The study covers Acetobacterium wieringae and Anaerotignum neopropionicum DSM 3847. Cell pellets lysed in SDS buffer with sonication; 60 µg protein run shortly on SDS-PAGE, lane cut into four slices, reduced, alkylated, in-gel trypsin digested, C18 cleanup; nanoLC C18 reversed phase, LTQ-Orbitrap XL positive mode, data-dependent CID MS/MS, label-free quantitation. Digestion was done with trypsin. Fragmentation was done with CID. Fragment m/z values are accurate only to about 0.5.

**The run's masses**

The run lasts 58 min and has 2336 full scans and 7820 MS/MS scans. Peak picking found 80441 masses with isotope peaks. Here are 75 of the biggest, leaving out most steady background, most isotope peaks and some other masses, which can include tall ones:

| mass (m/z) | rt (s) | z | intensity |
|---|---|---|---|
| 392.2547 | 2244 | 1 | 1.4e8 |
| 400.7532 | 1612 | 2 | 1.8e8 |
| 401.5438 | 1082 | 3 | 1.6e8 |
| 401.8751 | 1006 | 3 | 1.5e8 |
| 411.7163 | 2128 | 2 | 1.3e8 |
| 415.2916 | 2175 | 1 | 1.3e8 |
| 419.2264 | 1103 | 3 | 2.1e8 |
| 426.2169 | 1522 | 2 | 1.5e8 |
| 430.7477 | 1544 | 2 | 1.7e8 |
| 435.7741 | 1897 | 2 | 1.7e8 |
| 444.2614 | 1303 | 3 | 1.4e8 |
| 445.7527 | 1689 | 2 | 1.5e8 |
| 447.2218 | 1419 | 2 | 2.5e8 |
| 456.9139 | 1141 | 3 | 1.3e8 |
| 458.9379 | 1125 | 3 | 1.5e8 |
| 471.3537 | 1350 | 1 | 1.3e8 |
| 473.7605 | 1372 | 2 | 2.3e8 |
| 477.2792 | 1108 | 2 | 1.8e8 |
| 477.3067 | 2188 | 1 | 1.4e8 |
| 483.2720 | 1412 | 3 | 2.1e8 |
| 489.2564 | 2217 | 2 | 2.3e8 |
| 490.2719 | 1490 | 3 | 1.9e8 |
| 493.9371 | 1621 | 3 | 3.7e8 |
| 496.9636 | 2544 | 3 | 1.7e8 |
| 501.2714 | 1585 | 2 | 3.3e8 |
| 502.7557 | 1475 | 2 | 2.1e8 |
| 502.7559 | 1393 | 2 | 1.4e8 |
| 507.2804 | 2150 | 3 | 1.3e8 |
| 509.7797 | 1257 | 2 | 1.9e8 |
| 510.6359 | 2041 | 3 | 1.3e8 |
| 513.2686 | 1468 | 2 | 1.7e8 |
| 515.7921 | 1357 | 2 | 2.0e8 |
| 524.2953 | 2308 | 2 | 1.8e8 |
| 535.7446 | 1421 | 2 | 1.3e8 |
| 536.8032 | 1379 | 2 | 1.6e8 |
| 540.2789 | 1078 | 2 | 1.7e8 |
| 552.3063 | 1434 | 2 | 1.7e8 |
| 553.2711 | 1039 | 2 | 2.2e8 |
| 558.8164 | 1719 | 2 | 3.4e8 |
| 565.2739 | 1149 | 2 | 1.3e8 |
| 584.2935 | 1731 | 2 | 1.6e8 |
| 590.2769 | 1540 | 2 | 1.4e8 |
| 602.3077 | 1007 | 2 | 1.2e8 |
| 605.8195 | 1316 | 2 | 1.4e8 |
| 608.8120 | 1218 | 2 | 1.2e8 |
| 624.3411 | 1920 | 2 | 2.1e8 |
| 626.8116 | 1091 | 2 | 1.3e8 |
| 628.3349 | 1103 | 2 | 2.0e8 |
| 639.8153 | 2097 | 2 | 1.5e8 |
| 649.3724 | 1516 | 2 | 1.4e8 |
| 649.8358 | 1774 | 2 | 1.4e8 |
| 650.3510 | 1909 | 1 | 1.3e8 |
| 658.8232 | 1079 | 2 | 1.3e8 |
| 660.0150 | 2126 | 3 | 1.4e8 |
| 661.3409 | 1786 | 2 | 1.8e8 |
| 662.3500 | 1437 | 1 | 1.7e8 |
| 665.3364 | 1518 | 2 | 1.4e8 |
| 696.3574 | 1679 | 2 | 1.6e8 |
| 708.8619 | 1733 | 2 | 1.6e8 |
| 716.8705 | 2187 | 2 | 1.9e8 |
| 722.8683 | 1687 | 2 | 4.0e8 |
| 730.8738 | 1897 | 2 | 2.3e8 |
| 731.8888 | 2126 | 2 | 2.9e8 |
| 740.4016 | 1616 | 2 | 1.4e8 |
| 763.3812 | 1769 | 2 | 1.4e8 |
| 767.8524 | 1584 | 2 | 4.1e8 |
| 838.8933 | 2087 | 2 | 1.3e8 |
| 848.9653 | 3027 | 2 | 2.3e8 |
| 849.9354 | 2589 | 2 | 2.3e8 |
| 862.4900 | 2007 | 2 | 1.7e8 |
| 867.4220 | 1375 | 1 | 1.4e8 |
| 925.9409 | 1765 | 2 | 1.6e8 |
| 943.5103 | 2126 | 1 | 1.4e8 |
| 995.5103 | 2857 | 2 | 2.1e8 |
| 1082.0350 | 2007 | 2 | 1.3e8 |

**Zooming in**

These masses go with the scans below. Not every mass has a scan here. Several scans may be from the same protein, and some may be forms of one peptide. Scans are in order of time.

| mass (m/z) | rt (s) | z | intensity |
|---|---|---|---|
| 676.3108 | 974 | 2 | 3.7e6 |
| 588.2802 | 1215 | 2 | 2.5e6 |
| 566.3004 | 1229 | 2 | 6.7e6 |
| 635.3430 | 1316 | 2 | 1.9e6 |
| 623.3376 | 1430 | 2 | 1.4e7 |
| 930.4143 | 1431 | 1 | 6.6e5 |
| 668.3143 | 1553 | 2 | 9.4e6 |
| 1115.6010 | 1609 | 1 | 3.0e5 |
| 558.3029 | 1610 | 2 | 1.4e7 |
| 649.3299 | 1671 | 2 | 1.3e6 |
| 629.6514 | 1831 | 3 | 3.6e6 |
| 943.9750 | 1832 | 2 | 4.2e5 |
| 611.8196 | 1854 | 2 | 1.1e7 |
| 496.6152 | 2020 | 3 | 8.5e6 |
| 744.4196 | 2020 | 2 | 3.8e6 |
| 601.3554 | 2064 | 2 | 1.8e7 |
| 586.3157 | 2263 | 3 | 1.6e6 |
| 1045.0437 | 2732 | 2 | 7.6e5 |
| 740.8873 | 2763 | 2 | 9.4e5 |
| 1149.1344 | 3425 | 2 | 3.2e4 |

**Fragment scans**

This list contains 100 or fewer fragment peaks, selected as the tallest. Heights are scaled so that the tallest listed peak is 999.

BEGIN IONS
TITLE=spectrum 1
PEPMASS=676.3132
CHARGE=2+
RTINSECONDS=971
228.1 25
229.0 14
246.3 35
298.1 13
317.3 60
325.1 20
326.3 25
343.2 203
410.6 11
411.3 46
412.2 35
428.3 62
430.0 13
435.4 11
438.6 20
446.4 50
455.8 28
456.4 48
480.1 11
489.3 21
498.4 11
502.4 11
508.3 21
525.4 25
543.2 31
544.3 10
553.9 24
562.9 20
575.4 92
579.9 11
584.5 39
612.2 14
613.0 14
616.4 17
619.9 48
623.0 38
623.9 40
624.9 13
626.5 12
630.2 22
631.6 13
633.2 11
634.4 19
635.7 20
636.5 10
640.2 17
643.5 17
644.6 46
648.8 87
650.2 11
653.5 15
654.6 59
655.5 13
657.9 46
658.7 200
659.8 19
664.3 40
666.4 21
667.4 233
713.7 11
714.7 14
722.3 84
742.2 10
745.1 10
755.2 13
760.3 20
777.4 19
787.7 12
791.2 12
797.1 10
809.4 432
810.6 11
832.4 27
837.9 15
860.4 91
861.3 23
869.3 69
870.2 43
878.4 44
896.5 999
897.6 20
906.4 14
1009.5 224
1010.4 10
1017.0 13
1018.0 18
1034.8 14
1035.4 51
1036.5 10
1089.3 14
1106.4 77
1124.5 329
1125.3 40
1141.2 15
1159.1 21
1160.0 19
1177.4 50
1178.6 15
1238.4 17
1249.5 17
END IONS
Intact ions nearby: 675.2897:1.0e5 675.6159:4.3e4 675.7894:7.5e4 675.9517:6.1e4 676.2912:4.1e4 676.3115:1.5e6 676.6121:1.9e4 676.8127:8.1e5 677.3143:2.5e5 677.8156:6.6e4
What each peak is:
  246.3 y2 +AR
  317.3 y3 +A
  446.4 y4 +E
  575.4 y5 +E
  722.3 y6 +M(+15.99)
  809.4 y7 +S
  896.5 y8 +S
  1009.5 y9 +L
  1124.5 y10 +D
  619.9 y11²⁺ +N
  228.1 b2 +IN
  343.2 b3 +D
  456.4 b4 +L
  543.2 b5 +S
  630.2 b6 +S
  1035.4 b9 +M(+15.99)EE
  1177.4 b11 +AA
  325.1 b3-H2O
  326.3 b3-NH3
  525.4 b5-H2O
  667.4 prec-H2O²⁺
  544.3 b5 13C
  897.6 y8 13C
  1010.4 y9 13C
  1036.5 b9 13C
  1125.3 y10 13C
  1178.6 b11 13C
Candidate: INDLSSM(+15.99)EEAAR
Probability correct: 0.99
Source protein: Hydroxymethylpyrimidine/phosphomethylpyrimidine kinase (thiD, A0A136WHM2, Anaerotignum neopropionicum)

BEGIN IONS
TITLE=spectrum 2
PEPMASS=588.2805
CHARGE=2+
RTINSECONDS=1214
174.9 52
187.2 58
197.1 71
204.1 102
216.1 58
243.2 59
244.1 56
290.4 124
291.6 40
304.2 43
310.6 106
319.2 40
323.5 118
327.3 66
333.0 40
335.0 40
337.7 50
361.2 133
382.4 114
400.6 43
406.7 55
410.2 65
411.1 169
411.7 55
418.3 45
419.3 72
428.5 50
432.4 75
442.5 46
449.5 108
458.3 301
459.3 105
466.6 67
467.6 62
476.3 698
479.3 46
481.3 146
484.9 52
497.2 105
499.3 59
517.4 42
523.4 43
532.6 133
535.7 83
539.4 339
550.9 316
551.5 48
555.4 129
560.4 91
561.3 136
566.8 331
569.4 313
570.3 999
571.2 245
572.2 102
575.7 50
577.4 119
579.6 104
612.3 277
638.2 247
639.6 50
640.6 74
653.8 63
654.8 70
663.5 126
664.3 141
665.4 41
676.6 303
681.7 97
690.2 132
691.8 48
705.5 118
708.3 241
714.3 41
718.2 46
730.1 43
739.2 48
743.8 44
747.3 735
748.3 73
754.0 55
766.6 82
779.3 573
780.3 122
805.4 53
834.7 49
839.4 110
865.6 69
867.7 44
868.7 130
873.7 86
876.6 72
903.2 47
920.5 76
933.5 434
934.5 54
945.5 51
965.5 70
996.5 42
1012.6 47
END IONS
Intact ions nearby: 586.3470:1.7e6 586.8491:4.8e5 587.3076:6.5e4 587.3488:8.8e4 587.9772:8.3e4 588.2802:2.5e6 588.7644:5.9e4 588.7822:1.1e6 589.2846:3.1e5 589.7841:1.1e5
What each peak is:
  419.3 y3 +EDR
  476.3 y4 +G
  690.2 y6 +TL
  747.3 y7 +G
  933.5 y9 +GE
  243.2 b2 +EL
  411.1 b4-H2O
  748.3 y7 13C
  934.5 y9 13C
Candidate: ELGEGTLGEDR
Probability correct: 0.99
Source protein: Aminopyrimidine aminohydrolase (tenA, A0A136WI61, Anaerotignum neopropionicum)

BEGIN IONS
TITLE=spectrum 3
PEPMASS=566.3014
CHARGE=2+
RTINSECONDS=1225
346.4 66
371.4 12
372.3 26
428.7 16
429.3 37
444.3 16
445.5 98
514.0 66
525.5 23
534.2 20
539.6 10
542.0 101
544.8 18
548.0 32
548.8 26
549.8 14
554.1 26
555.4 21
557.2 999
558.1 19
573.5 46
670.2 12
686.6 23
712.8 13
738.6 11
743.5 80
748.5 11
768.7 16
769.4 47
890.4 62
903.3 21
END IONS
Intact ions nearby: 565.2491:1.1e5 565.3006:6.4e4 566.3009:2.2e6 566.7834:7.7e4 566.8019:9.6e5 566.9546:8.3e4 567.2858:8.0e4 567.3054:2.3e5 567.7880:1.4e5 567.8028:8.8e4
What each peak is:
  346.4 y3 +GNR
  445.5 y4 +V
  573.5 y5 +Q
  686.6 y6 +I
  743.5 y7 +G
  890.4 y8 +M(+15.99)
  555.4 y5-H2O
  429.3 b4-NH3
  769.4 b7-NH3
  557.2 prec-H2O²⁺
Candidate: QIM(+15.99)GIQVGNR
Probability correct: 0.99
Source protein: Iron-only hydrogenase system regulator (FXB42_09485, A0A5D0WMP7, Acetobacterium wieringae)

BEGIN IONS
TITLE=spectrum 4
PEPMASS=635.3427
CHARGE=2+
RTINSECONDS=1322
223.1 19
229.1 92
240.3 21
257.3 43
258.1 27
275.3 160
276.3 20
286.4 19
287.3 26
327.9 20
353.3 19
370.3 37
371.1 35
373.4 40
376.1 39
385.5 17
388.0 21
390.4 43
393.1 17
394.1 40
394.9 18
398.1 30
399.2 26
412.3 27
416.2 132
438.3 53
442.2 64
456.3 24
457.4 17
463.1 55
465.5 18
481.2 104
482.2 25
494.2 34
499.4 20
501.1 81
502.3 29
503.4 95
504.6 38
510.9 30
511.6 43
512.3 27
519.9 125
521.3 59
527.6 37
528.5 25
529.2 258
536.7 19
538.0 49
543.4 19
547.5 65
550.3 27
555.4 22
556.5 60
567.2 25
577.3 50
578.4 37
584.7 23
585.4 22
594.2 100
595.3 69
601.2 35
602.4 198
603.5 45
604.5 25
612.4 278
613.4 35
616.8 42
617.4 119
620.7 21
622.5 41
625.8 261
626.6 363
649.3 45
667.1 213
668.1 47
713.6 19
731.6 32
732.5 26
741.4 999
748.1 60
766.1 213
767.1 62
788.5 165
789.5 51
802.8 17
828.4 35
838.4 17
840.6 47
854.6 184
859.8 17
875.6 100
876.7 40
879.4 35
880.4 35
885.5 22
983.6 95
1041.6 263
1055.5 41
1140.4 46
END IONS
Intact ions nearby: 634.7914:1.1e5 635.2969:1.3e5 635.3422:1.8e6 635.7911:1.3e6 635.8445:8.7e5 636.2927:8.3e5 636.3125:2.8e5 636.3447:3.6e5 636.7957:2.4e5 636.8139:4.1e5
What each peak is:
  229.1 y2 +PL
  442.2 y4 +GR
  543.4 y5 +T
  741.4 y7 +TP
  854.6 y8 +I
  983.6 y9 +E
  416.2 b4
  529.2 b5 +I
  828.4 b8 +TPT
  885.5 b9 +G
  1041.6 b10 +R
  622.5 y6-H2O
  398.1 b4-H2O
  512.3 b5-NH3
  612.4 b6-H2O
  626.6 prec-H2O²⁺
  613.4 b6-H2O 13C
Candidate: TGQEITPTGRPL
Probability correct: 0.99
Source protein: V-type ATP synthase alpha chain (atpA_1, A0A1F2PL81, Acetobacterium wieringae)

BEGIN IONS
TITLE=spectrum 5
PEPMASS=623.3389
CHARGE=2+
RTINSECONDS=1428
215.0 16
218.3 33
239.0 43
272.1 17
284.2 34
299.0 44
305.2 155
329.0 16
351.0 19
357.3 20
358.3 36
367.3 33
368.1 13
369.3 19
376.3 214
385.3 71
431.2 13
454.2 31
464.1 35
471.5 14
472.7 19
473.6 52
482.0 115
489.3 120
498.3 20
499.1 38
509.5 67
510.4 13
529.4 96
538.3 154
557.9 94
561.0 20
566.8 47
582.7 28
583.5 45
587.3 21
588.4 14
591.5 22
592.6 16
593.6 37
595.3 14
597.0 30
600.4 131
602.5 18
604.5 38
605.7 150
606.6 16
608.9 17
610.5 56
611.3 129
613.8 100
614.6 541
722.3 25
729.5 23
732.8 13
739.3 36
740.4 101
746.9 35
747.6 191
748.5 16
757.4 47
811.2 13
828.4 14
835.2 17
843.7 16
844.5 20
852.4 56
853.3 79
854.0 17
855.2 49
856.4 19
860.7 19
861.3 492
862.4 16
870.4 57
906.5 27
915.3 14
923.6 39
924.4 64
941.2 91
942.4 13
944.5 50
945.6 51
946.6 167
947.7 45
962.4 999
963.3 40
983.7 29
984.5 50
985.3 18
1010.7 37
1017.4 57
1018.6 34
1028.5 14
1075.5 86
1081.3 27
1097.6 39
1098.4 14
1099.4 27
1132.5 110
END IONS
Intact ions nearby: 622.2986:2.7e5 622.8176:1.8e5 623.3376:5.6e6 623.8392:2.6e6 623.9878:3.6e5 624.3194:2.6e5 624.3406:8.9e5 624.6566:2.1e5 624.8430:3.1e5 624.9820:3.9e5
What each peak is:
  218.3 y2 +AK
  305.2 y3 +S
  376.3 y4 +A
  489.3 y5 +I
  747.6 y7 +EE
  861.3 y8 +N
  962.4 y9 +T
  482.0 y9²⁺
  1075.5 y10 +I
  538.3 y10²⁺
  1132.5 y11 +G
  284.2 b3 +LGI
  385.3 b4 +T
  757.4 b7 +NEE
  870.4 b8 +I
  1099.4 b11 +ASA
  944.5 y9-H2O
  529.4 y10-H2O²⁺
  557.9 y11-H2O²⁺
  367.3 b4-H2O
  611.3 b6-NH3
  739.3 b7-H2O
  740.4 b7-NH3
  852.4 b8-H2O
  853.3 b8-NH3
  923.6 b9-H2O
  924.4 b9-NH3
  357.3 a4
  600.4 y6-H2O or a6
  614.6 prec-H2O²⁺
  748.5 y7 13C
  862.4 y8 13C
  963.3 y9 13C
Candidate: LGITNEEIASAK
Probability correct: 0.99
Source protein: Aminopyrimidine aminohydrolase (tenA, A0A136WI61, Anaerotignum neopropionicum)

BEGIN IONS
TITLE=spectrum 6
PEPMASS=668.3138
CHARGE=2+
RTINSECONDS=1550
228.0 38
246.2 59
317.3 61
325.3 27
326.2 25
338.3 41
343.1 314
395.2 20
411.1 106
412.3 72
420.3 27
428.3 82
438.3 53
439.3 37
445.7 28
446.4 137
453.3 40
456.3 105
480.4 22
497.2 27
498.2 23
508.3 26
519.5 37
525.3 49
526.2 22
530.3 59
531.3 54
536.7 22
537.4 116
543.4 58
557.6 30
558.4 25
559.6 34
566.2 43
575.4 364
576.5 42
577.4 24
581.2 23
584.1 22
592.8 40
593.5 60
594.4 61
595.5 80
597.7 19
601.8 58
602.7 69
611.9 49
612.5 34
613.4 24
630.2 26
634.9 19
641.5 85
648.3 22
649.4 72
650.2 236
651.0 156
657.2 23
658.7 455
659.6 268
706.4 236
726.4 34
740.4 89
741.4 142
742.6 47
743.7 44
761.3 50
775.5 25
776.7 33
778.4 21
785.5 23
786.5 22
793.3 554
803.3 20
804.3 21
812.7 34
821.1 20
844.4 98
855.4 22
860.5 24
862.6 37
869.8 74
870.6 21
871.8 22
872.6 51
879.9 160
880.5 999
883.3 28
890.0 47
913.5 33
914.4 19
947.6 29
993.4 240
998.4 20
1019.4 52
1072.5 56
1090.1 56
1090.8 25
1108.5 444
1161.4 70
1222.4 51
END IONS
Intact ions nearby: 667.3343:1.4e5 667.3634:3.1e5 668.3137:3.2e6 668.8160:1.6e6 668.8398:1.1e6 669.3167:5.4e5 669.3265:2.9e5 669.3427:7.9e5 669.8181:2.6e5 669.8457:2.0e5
Compared with scan 1, this peptide measures about 16.00 Da lighter. The peaks in common include that scan's b3, b4, b5, b6, y2, y3, y4 and y5. Moved by the same mass: scan 1's b9 to 1019.4, b11 to 1161.4, y6 to 706.4, y7 to 793.3, y8 to 880.5.
What each peak is:
  246.2 y2 +AR
  317.3 y3 +A
  446.4 y4 +E
  575.4 y5 +E
  706.4 y6 +M
  793.3 y7 +S
  880.5 y8 +S
  993.4 y9 +L
  1108.5 y10 +D
  343.1 b3 +IND
  456.3 b4 +L
  543.4 b5 +S
  630.2 b6 +S
  761.3 b7 +M
  1019.4 b9 +EE
  1161.4 b11 +AA
  775.5 y7-H2O
  325.3 b3-H2O
  438.3 b4-H2O
  525.3 b5-H2O
  1072.5 b10-H2O
  428.3 a4 or y4-H2O
  576.5 y5 13C
Candidate: INDLSSMEEAAR
Probability correct: 0.99
Source protein: Hydroxymethylpyrimidine/phosphomethylpyrimidine kinase (thiD, A0A136WHM2, Anaerotignum neopropionicum)

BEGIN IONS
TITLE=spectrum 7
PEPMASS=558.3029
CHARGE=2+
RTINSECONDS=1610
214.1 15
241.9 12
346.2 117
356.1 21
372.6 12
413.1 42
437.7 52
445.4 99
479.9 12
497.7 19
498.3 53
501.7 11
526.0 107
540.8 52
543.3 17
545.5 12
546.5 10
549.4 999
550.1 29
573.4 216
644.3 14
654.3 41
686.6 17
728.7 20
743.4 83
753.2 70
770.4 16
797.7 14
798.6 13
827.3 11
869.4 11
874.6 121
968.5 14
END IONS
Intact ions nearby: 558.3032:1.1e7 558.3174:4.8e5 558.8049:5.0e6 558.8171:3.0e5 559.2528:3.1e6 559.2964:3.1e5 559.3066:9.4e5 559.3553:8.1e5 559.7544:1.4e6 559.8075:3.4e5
Compared with scan 3, this peptide measures about 16.00 Da lighter. Shared peaks include that scan's y3, y4, y5 and y7. Shifted by that mass: scan 3's y8 to 874.6.
What each peak is:
  346.2 y3 +GNR
  445.4 y4 +V
  573.4 y5 +Q
  743.4 y7 +GI
  874.6 y8 +M
  437.7 y8²⁺
  356.1 b3-NH3
  413.1 b4-NH3
  654.3 b6-NH3
  549.4 prec-H2O²⁺
Candidate: QIMGIQVGNR
Probability correct: 0.99
Source protein: Iron-only hydrogenase system regulator (FXB42_09485, A0A5D0WMP7, Acetobacterium wieringae)

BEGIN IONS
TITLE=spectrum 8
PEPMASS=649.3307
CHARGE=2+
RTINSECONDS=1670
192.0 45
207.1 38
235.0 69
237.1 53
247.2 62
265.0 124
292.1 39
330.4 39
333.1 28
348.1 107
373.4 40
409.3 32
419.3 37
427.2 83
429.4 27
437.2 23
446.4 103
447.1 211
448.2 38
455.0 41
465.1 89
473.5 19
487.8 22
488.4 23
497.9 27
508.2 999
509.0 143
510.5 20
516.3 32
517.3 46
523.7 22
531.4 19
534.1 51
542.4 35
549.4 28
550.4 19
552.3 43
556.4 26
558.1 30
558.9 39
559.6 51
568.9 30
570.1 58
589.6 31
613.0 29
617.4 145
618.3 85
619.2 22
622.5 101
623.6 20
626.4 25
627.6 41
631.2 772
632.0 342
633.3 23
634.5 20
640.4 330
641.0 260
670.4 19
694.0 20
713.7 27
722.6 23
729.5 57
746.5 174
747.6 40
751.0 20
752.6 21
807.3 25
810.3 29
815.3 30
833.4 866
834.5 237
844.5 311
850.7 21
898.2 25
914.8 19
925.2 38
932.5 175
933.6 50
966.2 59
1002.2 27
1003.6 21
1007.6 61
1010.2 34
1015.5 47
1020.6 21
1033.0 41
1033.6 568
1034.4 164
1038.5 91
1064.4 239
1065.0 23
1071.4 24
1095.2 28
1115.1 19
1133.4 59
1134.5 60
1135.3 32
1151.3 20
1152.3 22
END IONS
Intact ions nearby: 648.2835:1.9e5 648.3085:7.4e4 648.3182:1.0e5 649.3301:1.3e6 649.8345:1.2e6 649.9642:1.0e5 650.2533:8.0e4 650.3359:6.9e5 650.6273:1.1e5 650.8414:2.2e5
What each peak is:
  373.4 y3 +ILK
  488.4 y4 +D
  617.4 y5 +E
  746.5 y6 +E
  833.4 y7 +S
  932.5 y8 +V
  1033.6 y9 +T
  265.0 b2 +YT
  465.1 b4 +TV
  552.3 b5 +S
  810.3 b7 +EE
  1038.5 b9 +DI
  1015.5 y9-H2O
  247.2 b2-H2O
  348.1 b3-H2O
  447.1 b4-H2O
  1020.6 b9-H2O
  237.1 a2
  437.2 a4
  640.4 prec-H2O²⁺
  448.2 b4-H2O 13C
  747.6 y6 13C
  834.5 y7 13C
  933.6 y8 13C
  1034.4 y9 13C
Candidate: YTTVSEEDILK
Probability correct: 0.99
Source protein: Homoserine O-acetyltransferase (metA, A0A136WF97, Anaerotignum neopropionicum)

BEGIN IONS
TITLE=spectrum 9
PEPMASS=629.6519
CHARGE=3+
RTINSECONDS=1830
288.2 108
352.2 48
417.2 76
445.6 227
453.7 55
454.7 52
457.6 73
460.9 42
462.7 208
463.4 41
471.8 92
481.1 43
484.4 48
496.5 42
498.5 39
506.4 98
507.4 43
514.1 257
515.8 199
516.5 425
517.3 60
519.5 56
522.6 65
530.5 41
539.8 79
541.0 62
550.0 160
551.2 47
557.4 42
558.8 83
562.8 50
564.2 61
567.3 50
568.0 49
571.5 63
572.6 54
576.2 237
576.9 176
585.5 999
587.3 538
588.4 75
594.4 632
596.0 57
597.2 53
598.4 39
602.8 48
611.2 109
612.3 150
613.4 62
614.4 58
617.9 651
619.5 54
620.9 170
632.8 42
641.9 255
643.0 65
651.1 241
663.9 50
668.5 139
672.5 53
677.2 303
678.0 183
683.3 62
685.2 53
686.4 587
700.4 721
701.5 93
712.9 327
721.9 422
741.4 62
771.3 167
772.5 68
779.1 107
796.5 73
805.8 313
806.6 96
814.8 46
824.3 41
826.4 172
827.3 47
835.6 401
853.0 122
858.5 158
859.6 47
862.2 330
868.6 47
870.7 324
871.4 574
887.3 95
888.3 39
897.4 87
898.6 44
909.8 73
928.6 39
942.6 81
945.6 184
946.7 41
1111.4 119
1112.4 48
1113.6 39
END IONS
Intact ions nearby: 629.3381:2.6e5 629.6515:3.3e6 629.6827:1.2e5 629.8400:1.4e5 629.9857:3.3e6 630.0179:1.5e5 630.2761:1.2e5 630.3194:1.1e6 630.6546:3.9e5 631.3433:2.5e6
What each peak is:
  445.6 y4
  516.5 y5 +A
  587.3 y6 +A
  700.4 y7 +I
  771.3 y8 +A
  858.5 y9 +S
  945.6 y10 +S
  887.3 y18²⁺
  942.6 b9
  471.8 b9²⁺
  558.8 b11²⁺ +SS
  594.4 b12²⁺ +A
  651.1 b13²⁺ +I
  686.4 b14²⁺ +A
  721.9 b15²⁺ +A
  779.1 b16²⁺ +N
  835.6 b17²⁺ +L
  871.4 b18²⁺ +A
  506.4 b10-H2O²⁺
  550.0 b11-H2O²⁺
  585.5 b12-H2O²⁺
  641.9 b13-H2O²⁺
  712.9 b15-H2O²⁺
  826.4 b17-H2O²⁺
  517.3 y5 13C
  588.4 y6 13C
  701.5 y7 13C
  772.5 y8 13C
  859.6 y9 13C
  946.7 y10 13C
Candidate: NTHGTGC(+57.02)TLSSAIAANLAK
Probability correct: 0.99
Source protein: Hydroxymethylpyrimidine/phosphomethylpyrimidine kinase (thiD, A0A136WHM2, Anaerotignum neopropionicum)

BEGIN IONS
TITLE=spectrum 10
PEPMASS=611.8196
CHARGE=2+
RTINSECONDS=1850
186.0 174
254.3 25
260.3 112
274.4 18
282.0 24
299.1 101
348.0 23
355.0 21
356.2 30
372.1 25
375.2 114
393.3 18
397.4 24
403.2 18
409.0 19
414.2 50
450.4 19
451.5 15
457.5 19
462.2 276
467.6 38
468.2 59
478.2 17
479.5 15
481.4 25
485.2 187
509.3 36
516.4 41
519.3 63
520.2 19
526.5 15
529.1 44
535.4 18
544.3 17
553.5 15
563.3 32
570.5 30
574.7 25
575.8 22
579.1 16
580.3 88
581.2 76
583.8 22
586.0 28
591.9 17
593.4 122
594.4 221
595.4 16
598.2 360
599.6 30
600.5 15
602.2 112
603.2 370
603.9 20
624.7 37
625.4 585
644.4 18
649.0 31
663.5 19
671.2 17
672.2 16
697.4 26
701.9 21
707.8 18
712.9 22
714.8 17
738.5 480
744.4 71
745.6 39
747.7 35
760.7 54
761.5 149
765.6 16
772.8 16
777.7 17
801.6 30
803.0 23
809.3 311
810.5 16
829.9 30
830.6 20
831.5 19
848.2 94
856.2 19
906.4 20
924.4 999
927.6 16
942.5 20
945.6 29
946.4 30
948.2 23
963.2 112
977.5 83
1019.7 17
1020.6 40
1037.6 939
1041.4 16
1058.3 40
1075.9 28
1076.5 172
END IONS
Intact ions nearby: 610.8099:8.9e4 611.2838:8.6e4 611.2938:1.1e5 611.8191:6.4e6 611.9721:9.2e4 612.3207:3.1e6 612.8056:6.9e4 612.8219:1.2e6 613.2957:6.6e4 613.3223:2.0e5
What each peak is:
  260.3 y2 +IK
  375.2 y3 +D
  462.2 y4 +S
  625.4 y5 +Y
  738.5 y6 +I
  809.3 y7 +A
  924.4 y8 +D
  1037.6 y9 +I
  519.3 y9²⁺
  186.0 b2 +GQ
  299.1 b3 +I
  414.2 b4 +D
  485.2 b5 +A
  598.2 b6 +I
  761.5 b7 +Y
  848.2 b8 +S
  963.2 b9 +D
  1076.5 b10 +I
  906.4 y8-H2O
  1020.6 y9-NH3
  282.0 b3-NH3
  468.2 b5-NH3
  580.3 b6-H2O
  744.4 b7-NH3
  946.4 b9-NH3
  745.6 b7-NH3 13C
  810.5 y7 13C
Candidate: GQIDAIYSDIK
Probability correct: 0.99
Source protein: Hydroxymethylpyrimidine/phosphomethylpyrimidine kinase (thiD, A0A136WHM2, Anaerotignum neopropionicum)

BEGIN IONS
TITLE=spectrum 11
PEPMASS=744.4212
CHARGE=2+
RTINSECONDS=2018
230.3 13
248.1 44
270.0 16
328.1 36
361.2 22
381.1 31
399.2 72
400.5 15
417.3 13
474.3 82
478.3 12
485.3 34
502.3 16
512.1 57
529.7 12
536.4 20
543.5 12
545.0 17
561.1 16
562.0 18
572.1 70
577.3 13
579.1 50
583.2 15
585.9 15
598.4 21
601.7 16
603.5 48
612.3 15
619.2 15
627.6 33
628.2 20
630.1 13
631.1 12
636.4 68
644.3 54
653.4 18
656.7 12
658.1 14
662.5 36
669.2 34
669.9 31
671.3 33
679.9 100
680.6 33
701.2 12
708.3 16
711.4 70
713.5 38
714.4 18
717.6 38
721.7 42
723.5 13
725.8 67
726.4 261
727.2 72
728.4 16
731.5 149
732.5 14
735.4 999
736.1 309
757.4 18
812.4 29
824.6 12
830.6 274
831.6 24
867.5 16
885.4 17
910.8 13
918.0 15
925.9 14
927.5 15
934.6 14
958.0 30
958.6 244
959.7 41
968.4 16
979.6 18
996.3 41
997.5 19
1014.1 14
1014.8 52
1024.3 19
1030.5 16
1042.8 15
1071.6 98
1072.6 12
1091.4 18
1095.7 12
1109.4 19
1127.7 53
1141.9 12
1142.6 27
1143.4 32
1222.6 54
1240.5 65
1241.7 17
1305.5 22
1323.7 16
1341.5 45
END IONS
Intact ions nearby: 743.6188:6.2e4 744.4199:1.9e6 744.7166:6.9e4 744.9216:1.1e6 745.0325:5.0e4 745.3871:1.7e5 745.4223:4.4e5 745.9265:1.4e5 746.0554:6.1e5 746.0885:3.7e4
What each peak is:
  248.1 y2 +TK
  361.2 y3 +L
  474.3 y4 +L
  603.5 y5 +E
  731.5 y6 +Q
  830.6 y7 +V
  958.6 y8 +K
  1071.6 y9 +L
  536.4 y9²⁺
  572.1 y10²⁺ +A
  679.9 y12²⁺ +SE
  1127.7 b10
  713.5 y6-H2O
  812.4 y7-H2O
  328.1 b3-H2O
  399.2 b4-H2O
  1222.6 b11-H2O
  735.4 prec-H2O²⁺
  732.5 y6 13C
  831.6 y7 13C
  959.7 y8 13C
  1072.6 y9 13C
Candidate: ESEALKVQELLTK
Probability correct: 0.99
Source protein: Iron-only hydrogenase system regulator (FXB42_09485, A0A5D0WMP7, Acetobacterium wieringae)

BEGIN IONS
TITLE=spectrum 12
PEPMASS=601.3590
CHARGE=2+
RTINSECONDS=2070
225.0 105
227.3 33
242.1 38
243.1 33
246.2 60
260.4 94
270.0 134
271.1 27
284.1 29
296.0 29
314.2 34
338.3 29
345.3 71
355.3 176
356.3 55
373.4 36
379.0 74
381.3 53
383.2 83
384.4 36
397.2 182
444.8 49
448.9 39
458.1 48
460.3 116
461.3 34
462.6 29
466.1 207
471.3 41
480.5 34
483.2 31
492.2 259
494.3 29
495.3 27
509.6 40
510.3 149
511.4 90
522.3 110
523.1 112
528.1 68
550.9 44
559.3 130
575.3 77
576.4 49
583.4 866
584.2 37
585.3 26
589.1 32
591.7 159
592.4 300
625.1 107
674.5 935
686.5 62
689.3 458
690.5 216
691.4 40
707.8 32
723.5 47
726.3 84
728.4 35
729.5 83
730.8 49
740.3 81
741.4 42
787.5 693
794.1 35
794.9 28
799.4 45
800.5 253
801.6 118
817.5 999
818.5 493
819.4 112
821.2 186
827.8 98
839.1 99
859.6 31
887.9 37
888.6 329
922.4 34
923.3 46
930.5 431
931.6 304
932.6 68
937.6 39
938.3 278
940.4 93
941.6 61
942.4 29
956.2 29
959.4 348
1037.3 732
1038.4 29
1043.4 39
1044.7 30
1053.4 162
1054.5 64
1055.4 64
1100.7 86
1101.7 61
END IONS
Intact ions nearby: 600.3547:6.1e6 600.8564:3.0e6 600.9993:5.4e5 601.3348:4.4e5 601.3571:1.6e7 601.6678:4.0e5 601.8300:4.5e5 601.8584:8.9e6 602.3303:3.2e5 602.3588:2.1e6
What each peak is:
  246.2 y2 +VK
  345.3 y3 +V
  559.3 y5 +TI
  674.5 y6 +D
  787.5 y7 +L
  888.6 y8 +T
  959.4 y9 +A
  314.2 b3 +ELA
  225.0 b2-H2O
  397.2 b4-H2O
  510.3 b5-H2O
  726.3 b7-H2O
  592.4 prec-H2O²⁺
Candidate: ELATLDTIVVK
Probability correct: 0.99
Source protein: Iron-only hydrogenase system regulator (FXB42_09485, A0A5D0WMP7, Acetobacterium wieringae)

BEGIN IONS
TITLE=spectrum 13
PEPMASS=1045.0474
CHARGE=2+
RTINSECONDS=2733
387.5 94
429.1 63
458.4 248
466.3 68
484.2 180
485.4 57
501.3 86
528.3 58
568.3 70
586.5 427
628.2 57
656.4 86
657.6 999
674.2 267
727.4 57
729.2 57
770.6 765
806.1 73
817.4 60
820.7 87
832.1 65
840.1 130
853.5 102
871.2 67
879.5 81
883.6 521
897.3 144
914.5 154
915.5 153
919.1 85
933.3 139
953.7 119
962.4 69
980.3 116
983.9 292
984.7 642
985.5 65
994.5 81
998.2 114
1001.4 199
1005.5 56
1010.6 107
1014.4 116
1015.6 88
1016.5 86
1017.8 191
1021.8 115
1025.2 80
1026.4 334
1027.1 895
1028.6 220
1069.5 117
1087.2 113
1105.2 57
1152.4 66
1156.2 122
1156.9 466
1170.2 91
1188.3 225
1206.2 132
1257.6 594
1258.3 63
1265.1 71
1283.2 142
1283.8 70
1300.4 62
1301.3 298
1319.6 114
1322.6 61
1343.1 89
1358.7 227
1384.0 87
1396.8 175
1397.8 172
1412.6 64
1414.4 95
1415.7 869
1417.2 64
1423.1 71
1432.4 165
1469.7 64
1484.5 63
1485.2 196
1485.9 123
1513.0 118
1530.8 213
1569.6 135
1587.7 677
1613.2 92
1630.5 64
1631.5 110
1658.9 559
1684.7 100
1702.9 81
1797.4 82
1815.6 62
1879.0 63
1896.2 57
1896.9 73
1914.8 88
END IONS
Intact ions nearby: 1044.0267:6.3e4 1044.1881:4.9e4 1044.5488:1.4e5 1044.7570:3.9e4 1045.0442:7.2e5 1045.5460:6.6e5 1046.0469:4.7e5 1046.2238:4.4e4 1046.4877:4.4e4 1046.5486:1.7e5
What each peak is: -
Candidate: no reliable match

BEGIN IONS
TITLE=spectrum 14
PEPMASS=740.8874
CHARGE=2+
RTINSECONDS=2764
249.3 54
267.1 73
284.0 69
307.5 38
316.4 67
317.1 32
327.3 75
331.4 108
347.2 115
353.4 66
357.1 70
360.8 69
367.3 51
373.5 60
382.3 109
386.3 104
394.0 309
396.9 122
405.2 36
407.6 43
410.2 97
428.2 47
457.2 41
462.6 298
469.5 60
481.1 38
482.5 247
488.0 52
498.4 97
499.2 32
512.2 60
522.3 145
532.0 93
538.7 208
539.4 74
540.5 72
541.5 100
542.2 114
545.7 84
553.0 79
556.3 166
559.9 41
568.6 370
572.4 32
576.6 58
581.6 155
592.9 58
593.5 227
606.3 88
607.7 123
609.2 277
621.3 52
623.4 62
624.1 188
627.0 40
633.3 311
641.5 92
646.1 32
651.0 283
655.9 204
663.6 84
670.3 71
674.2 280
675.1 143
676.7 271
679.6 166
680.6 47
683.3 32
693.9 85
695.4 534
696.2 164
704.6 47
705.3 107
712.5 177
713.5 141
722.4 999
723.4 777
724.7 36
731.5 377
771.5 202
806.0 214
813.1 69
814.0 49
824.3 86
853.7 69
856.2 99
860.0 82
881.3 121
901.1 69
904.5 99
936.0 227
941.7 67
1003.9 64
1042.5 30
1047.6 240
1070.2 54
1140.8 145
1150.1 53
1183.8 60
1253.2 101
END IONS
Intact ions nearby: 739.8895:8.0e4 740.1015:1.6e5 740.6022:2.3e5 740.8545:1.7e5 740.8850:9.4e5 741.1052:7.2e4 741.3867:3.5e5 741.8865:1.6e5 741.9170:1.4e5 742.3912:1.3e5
What each peak is: -
Candidate: no peptide assigned

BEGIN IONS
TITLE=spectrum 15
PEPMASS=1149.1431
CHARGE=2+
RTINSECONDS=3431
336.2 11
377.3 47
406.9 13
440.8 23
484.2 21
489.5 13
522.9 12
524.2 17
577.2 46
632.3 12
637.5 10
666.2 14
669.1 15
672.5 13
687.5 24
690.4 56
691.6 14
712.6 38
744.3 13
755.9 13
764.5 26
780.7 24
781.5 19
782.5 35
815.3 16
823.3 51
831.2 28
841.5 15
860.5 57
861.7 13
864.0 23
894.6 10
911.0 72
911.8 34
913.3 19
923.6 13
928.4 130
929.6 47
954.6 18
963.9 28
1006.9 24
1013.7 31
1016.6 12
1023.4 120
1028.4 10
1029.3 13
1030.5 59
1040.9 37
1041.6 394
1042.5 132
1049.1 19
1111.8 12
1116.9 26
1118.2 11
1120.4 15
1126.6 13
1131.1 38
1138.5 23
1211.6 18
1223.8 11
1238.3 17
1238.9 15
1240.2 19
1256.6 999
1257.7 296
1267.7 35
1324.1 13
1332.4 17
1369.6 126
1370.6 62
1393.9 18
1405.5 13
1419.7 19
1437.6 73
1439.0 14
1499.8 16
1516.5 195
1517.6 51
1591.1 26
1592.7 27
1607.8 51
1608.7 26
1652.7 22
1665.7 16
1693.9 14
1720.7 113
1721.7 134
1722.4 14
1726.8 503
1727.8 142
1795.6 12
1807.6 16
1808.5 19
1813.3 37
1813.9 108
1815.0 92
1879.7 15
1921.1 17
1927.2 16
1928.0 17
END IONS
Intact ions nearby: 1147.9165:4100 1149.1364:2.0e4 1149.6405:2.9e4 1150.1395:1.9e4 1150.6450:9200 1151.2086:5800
What each peak is:
  577.2 y5
  690.4 y6 +L
  860.5 y8 +GL
  1030.5 y10 +GI
  1256.6 y12 +PE
  1369.6 y13 +I
  1516.5 y14 +F
  1726.8 y16 +PI
  864.0 y16²⁺
  1813.9 y17 +S
  963.9 y18²⁺ +L
  484.2 b4
  928.4 b8
  1041.6 b9 +I
  1138.5 b10 +P
  1267.7 b11 +E
  1437.6 b13 +GI
  1607.8 b15 +GL
  1720.7 b16 +L
  764.5 b7-NH3
  1023.4 b9-H2O
  691.6 y6 13C
  861.7 y8 13C
  929.6 b8 13C
  1042.5 b9 13C
  1257.7 y12 13C
  1370.6 y13 13C
  1517.6 y14 13C
  1608.7 b15 13C
  1721.7 b16 13C
  1727.8 y16 13C
  1815.0 y17 13C
Candidate: IQELSPIFIPEGIGLLSIDDK
Probability correct: 0.99
Source protein: V-type ATP synthase alpha chain (atpA_1, A0A1F2PL81, Acetobacterium wieringae)

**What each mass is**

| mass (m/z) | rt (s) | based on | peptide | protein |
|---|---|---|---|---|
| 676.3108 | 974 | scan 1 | INDLSSM(+15.99)EEAAR | thiD |
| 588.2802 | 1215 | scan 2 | ELGEGTLGEDR | tenA |
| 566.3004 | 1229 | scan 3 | QIM(+15.99)GIQVGNR | Iron-only hydrogenase system regulator (A0A5D0WMP7) |
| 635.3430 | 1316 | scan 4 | TGQEITPTGRPL | V-type ATP synthase alpha chain (A0A1F2PL81) |
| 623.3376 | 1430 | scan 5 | LGITNEEIASAK | tenA |
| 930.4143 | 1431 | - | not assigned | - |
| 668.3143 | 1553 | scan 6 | INDLSSMEEAAR | thiD |
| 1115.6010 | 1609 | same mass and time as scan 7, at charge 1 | QIMGIQVGNR | Iron-only hydrogenase system regulator (A0A5D0WMP7) |
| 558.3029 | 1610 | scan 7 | QIMGIQVGNR | Iron-only hydrogenase system regulator (A0A5D0WMP7) |
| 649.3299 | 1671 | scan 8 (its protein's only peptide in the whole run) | YTTVSEEDILK | metA (rests on one peptide) |
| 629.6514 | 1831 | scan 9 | NTHGTGC(+57.02)TLSSAIAANLAK | thiD |
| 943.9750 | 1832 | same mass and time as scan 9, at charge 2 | NTHGTGC(+57.02)TLSSAIAANLAK | thiD |
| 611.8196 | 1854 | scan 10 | GQIDAIYSDIK | thiD |
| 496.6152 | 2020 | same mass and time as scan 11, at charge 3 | ESEALKVQELLTK | Iron-only hydrogenase system regulator (A0A5D0WMP7) |
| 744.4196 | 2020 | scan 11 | ESEALKVQELLTK | Iron-only hydrogenase system regulator (A0A5D0WMP7) |
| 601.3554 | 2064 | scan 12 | ELATLDTIVVK | Iron-only hydrogenase system regulator (A0A5D0WMP7) |
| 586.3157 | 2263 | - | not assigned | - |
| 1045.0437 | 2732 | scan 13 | not assigned | - |
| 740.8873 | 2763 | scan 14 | not assigned | - |
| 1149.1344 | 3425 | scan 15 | IQELSPIFIPEGIGLLSIDDK | V-type ATP synthase alpha chain (A0A1F2PL81) |

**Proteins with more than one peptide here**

- Scans 1, 6, 9 and 10: 3 peptides of Hydroxymethylpyrimidine/phosphomethylpyrimidine kinase (thiD, A0A136WHM2, Anaerotignum neopropionicum). These scans cover residues 60-70, 149-160 and 203-221 of its 271 residues.
- Scans 2 and 5: 2 peptides of Aminopyrimidine aminohydrolase (tenA, A0A136WI61, Anaerotignum neopropionicum). These scans cover residues 26-36 and 93-104 of its 221 residues.
- Scans 3, 7, 11 and 12: 3 peptides of Iron-only hydrogenase system regulator (FXB42_09485, A0A5D0WMP7, Acetobacterium wieringae). These scans cover residues 3-25 and 68-78 of its 82 residues.
- Scans 4 and 15: 2 peptides of V-type ATP synthase alpha chain (atpA_1, A0A1F2PL81, Acetobacterium wieringae). These scans cover residues 67-78 and 101-121 of its 595 residues.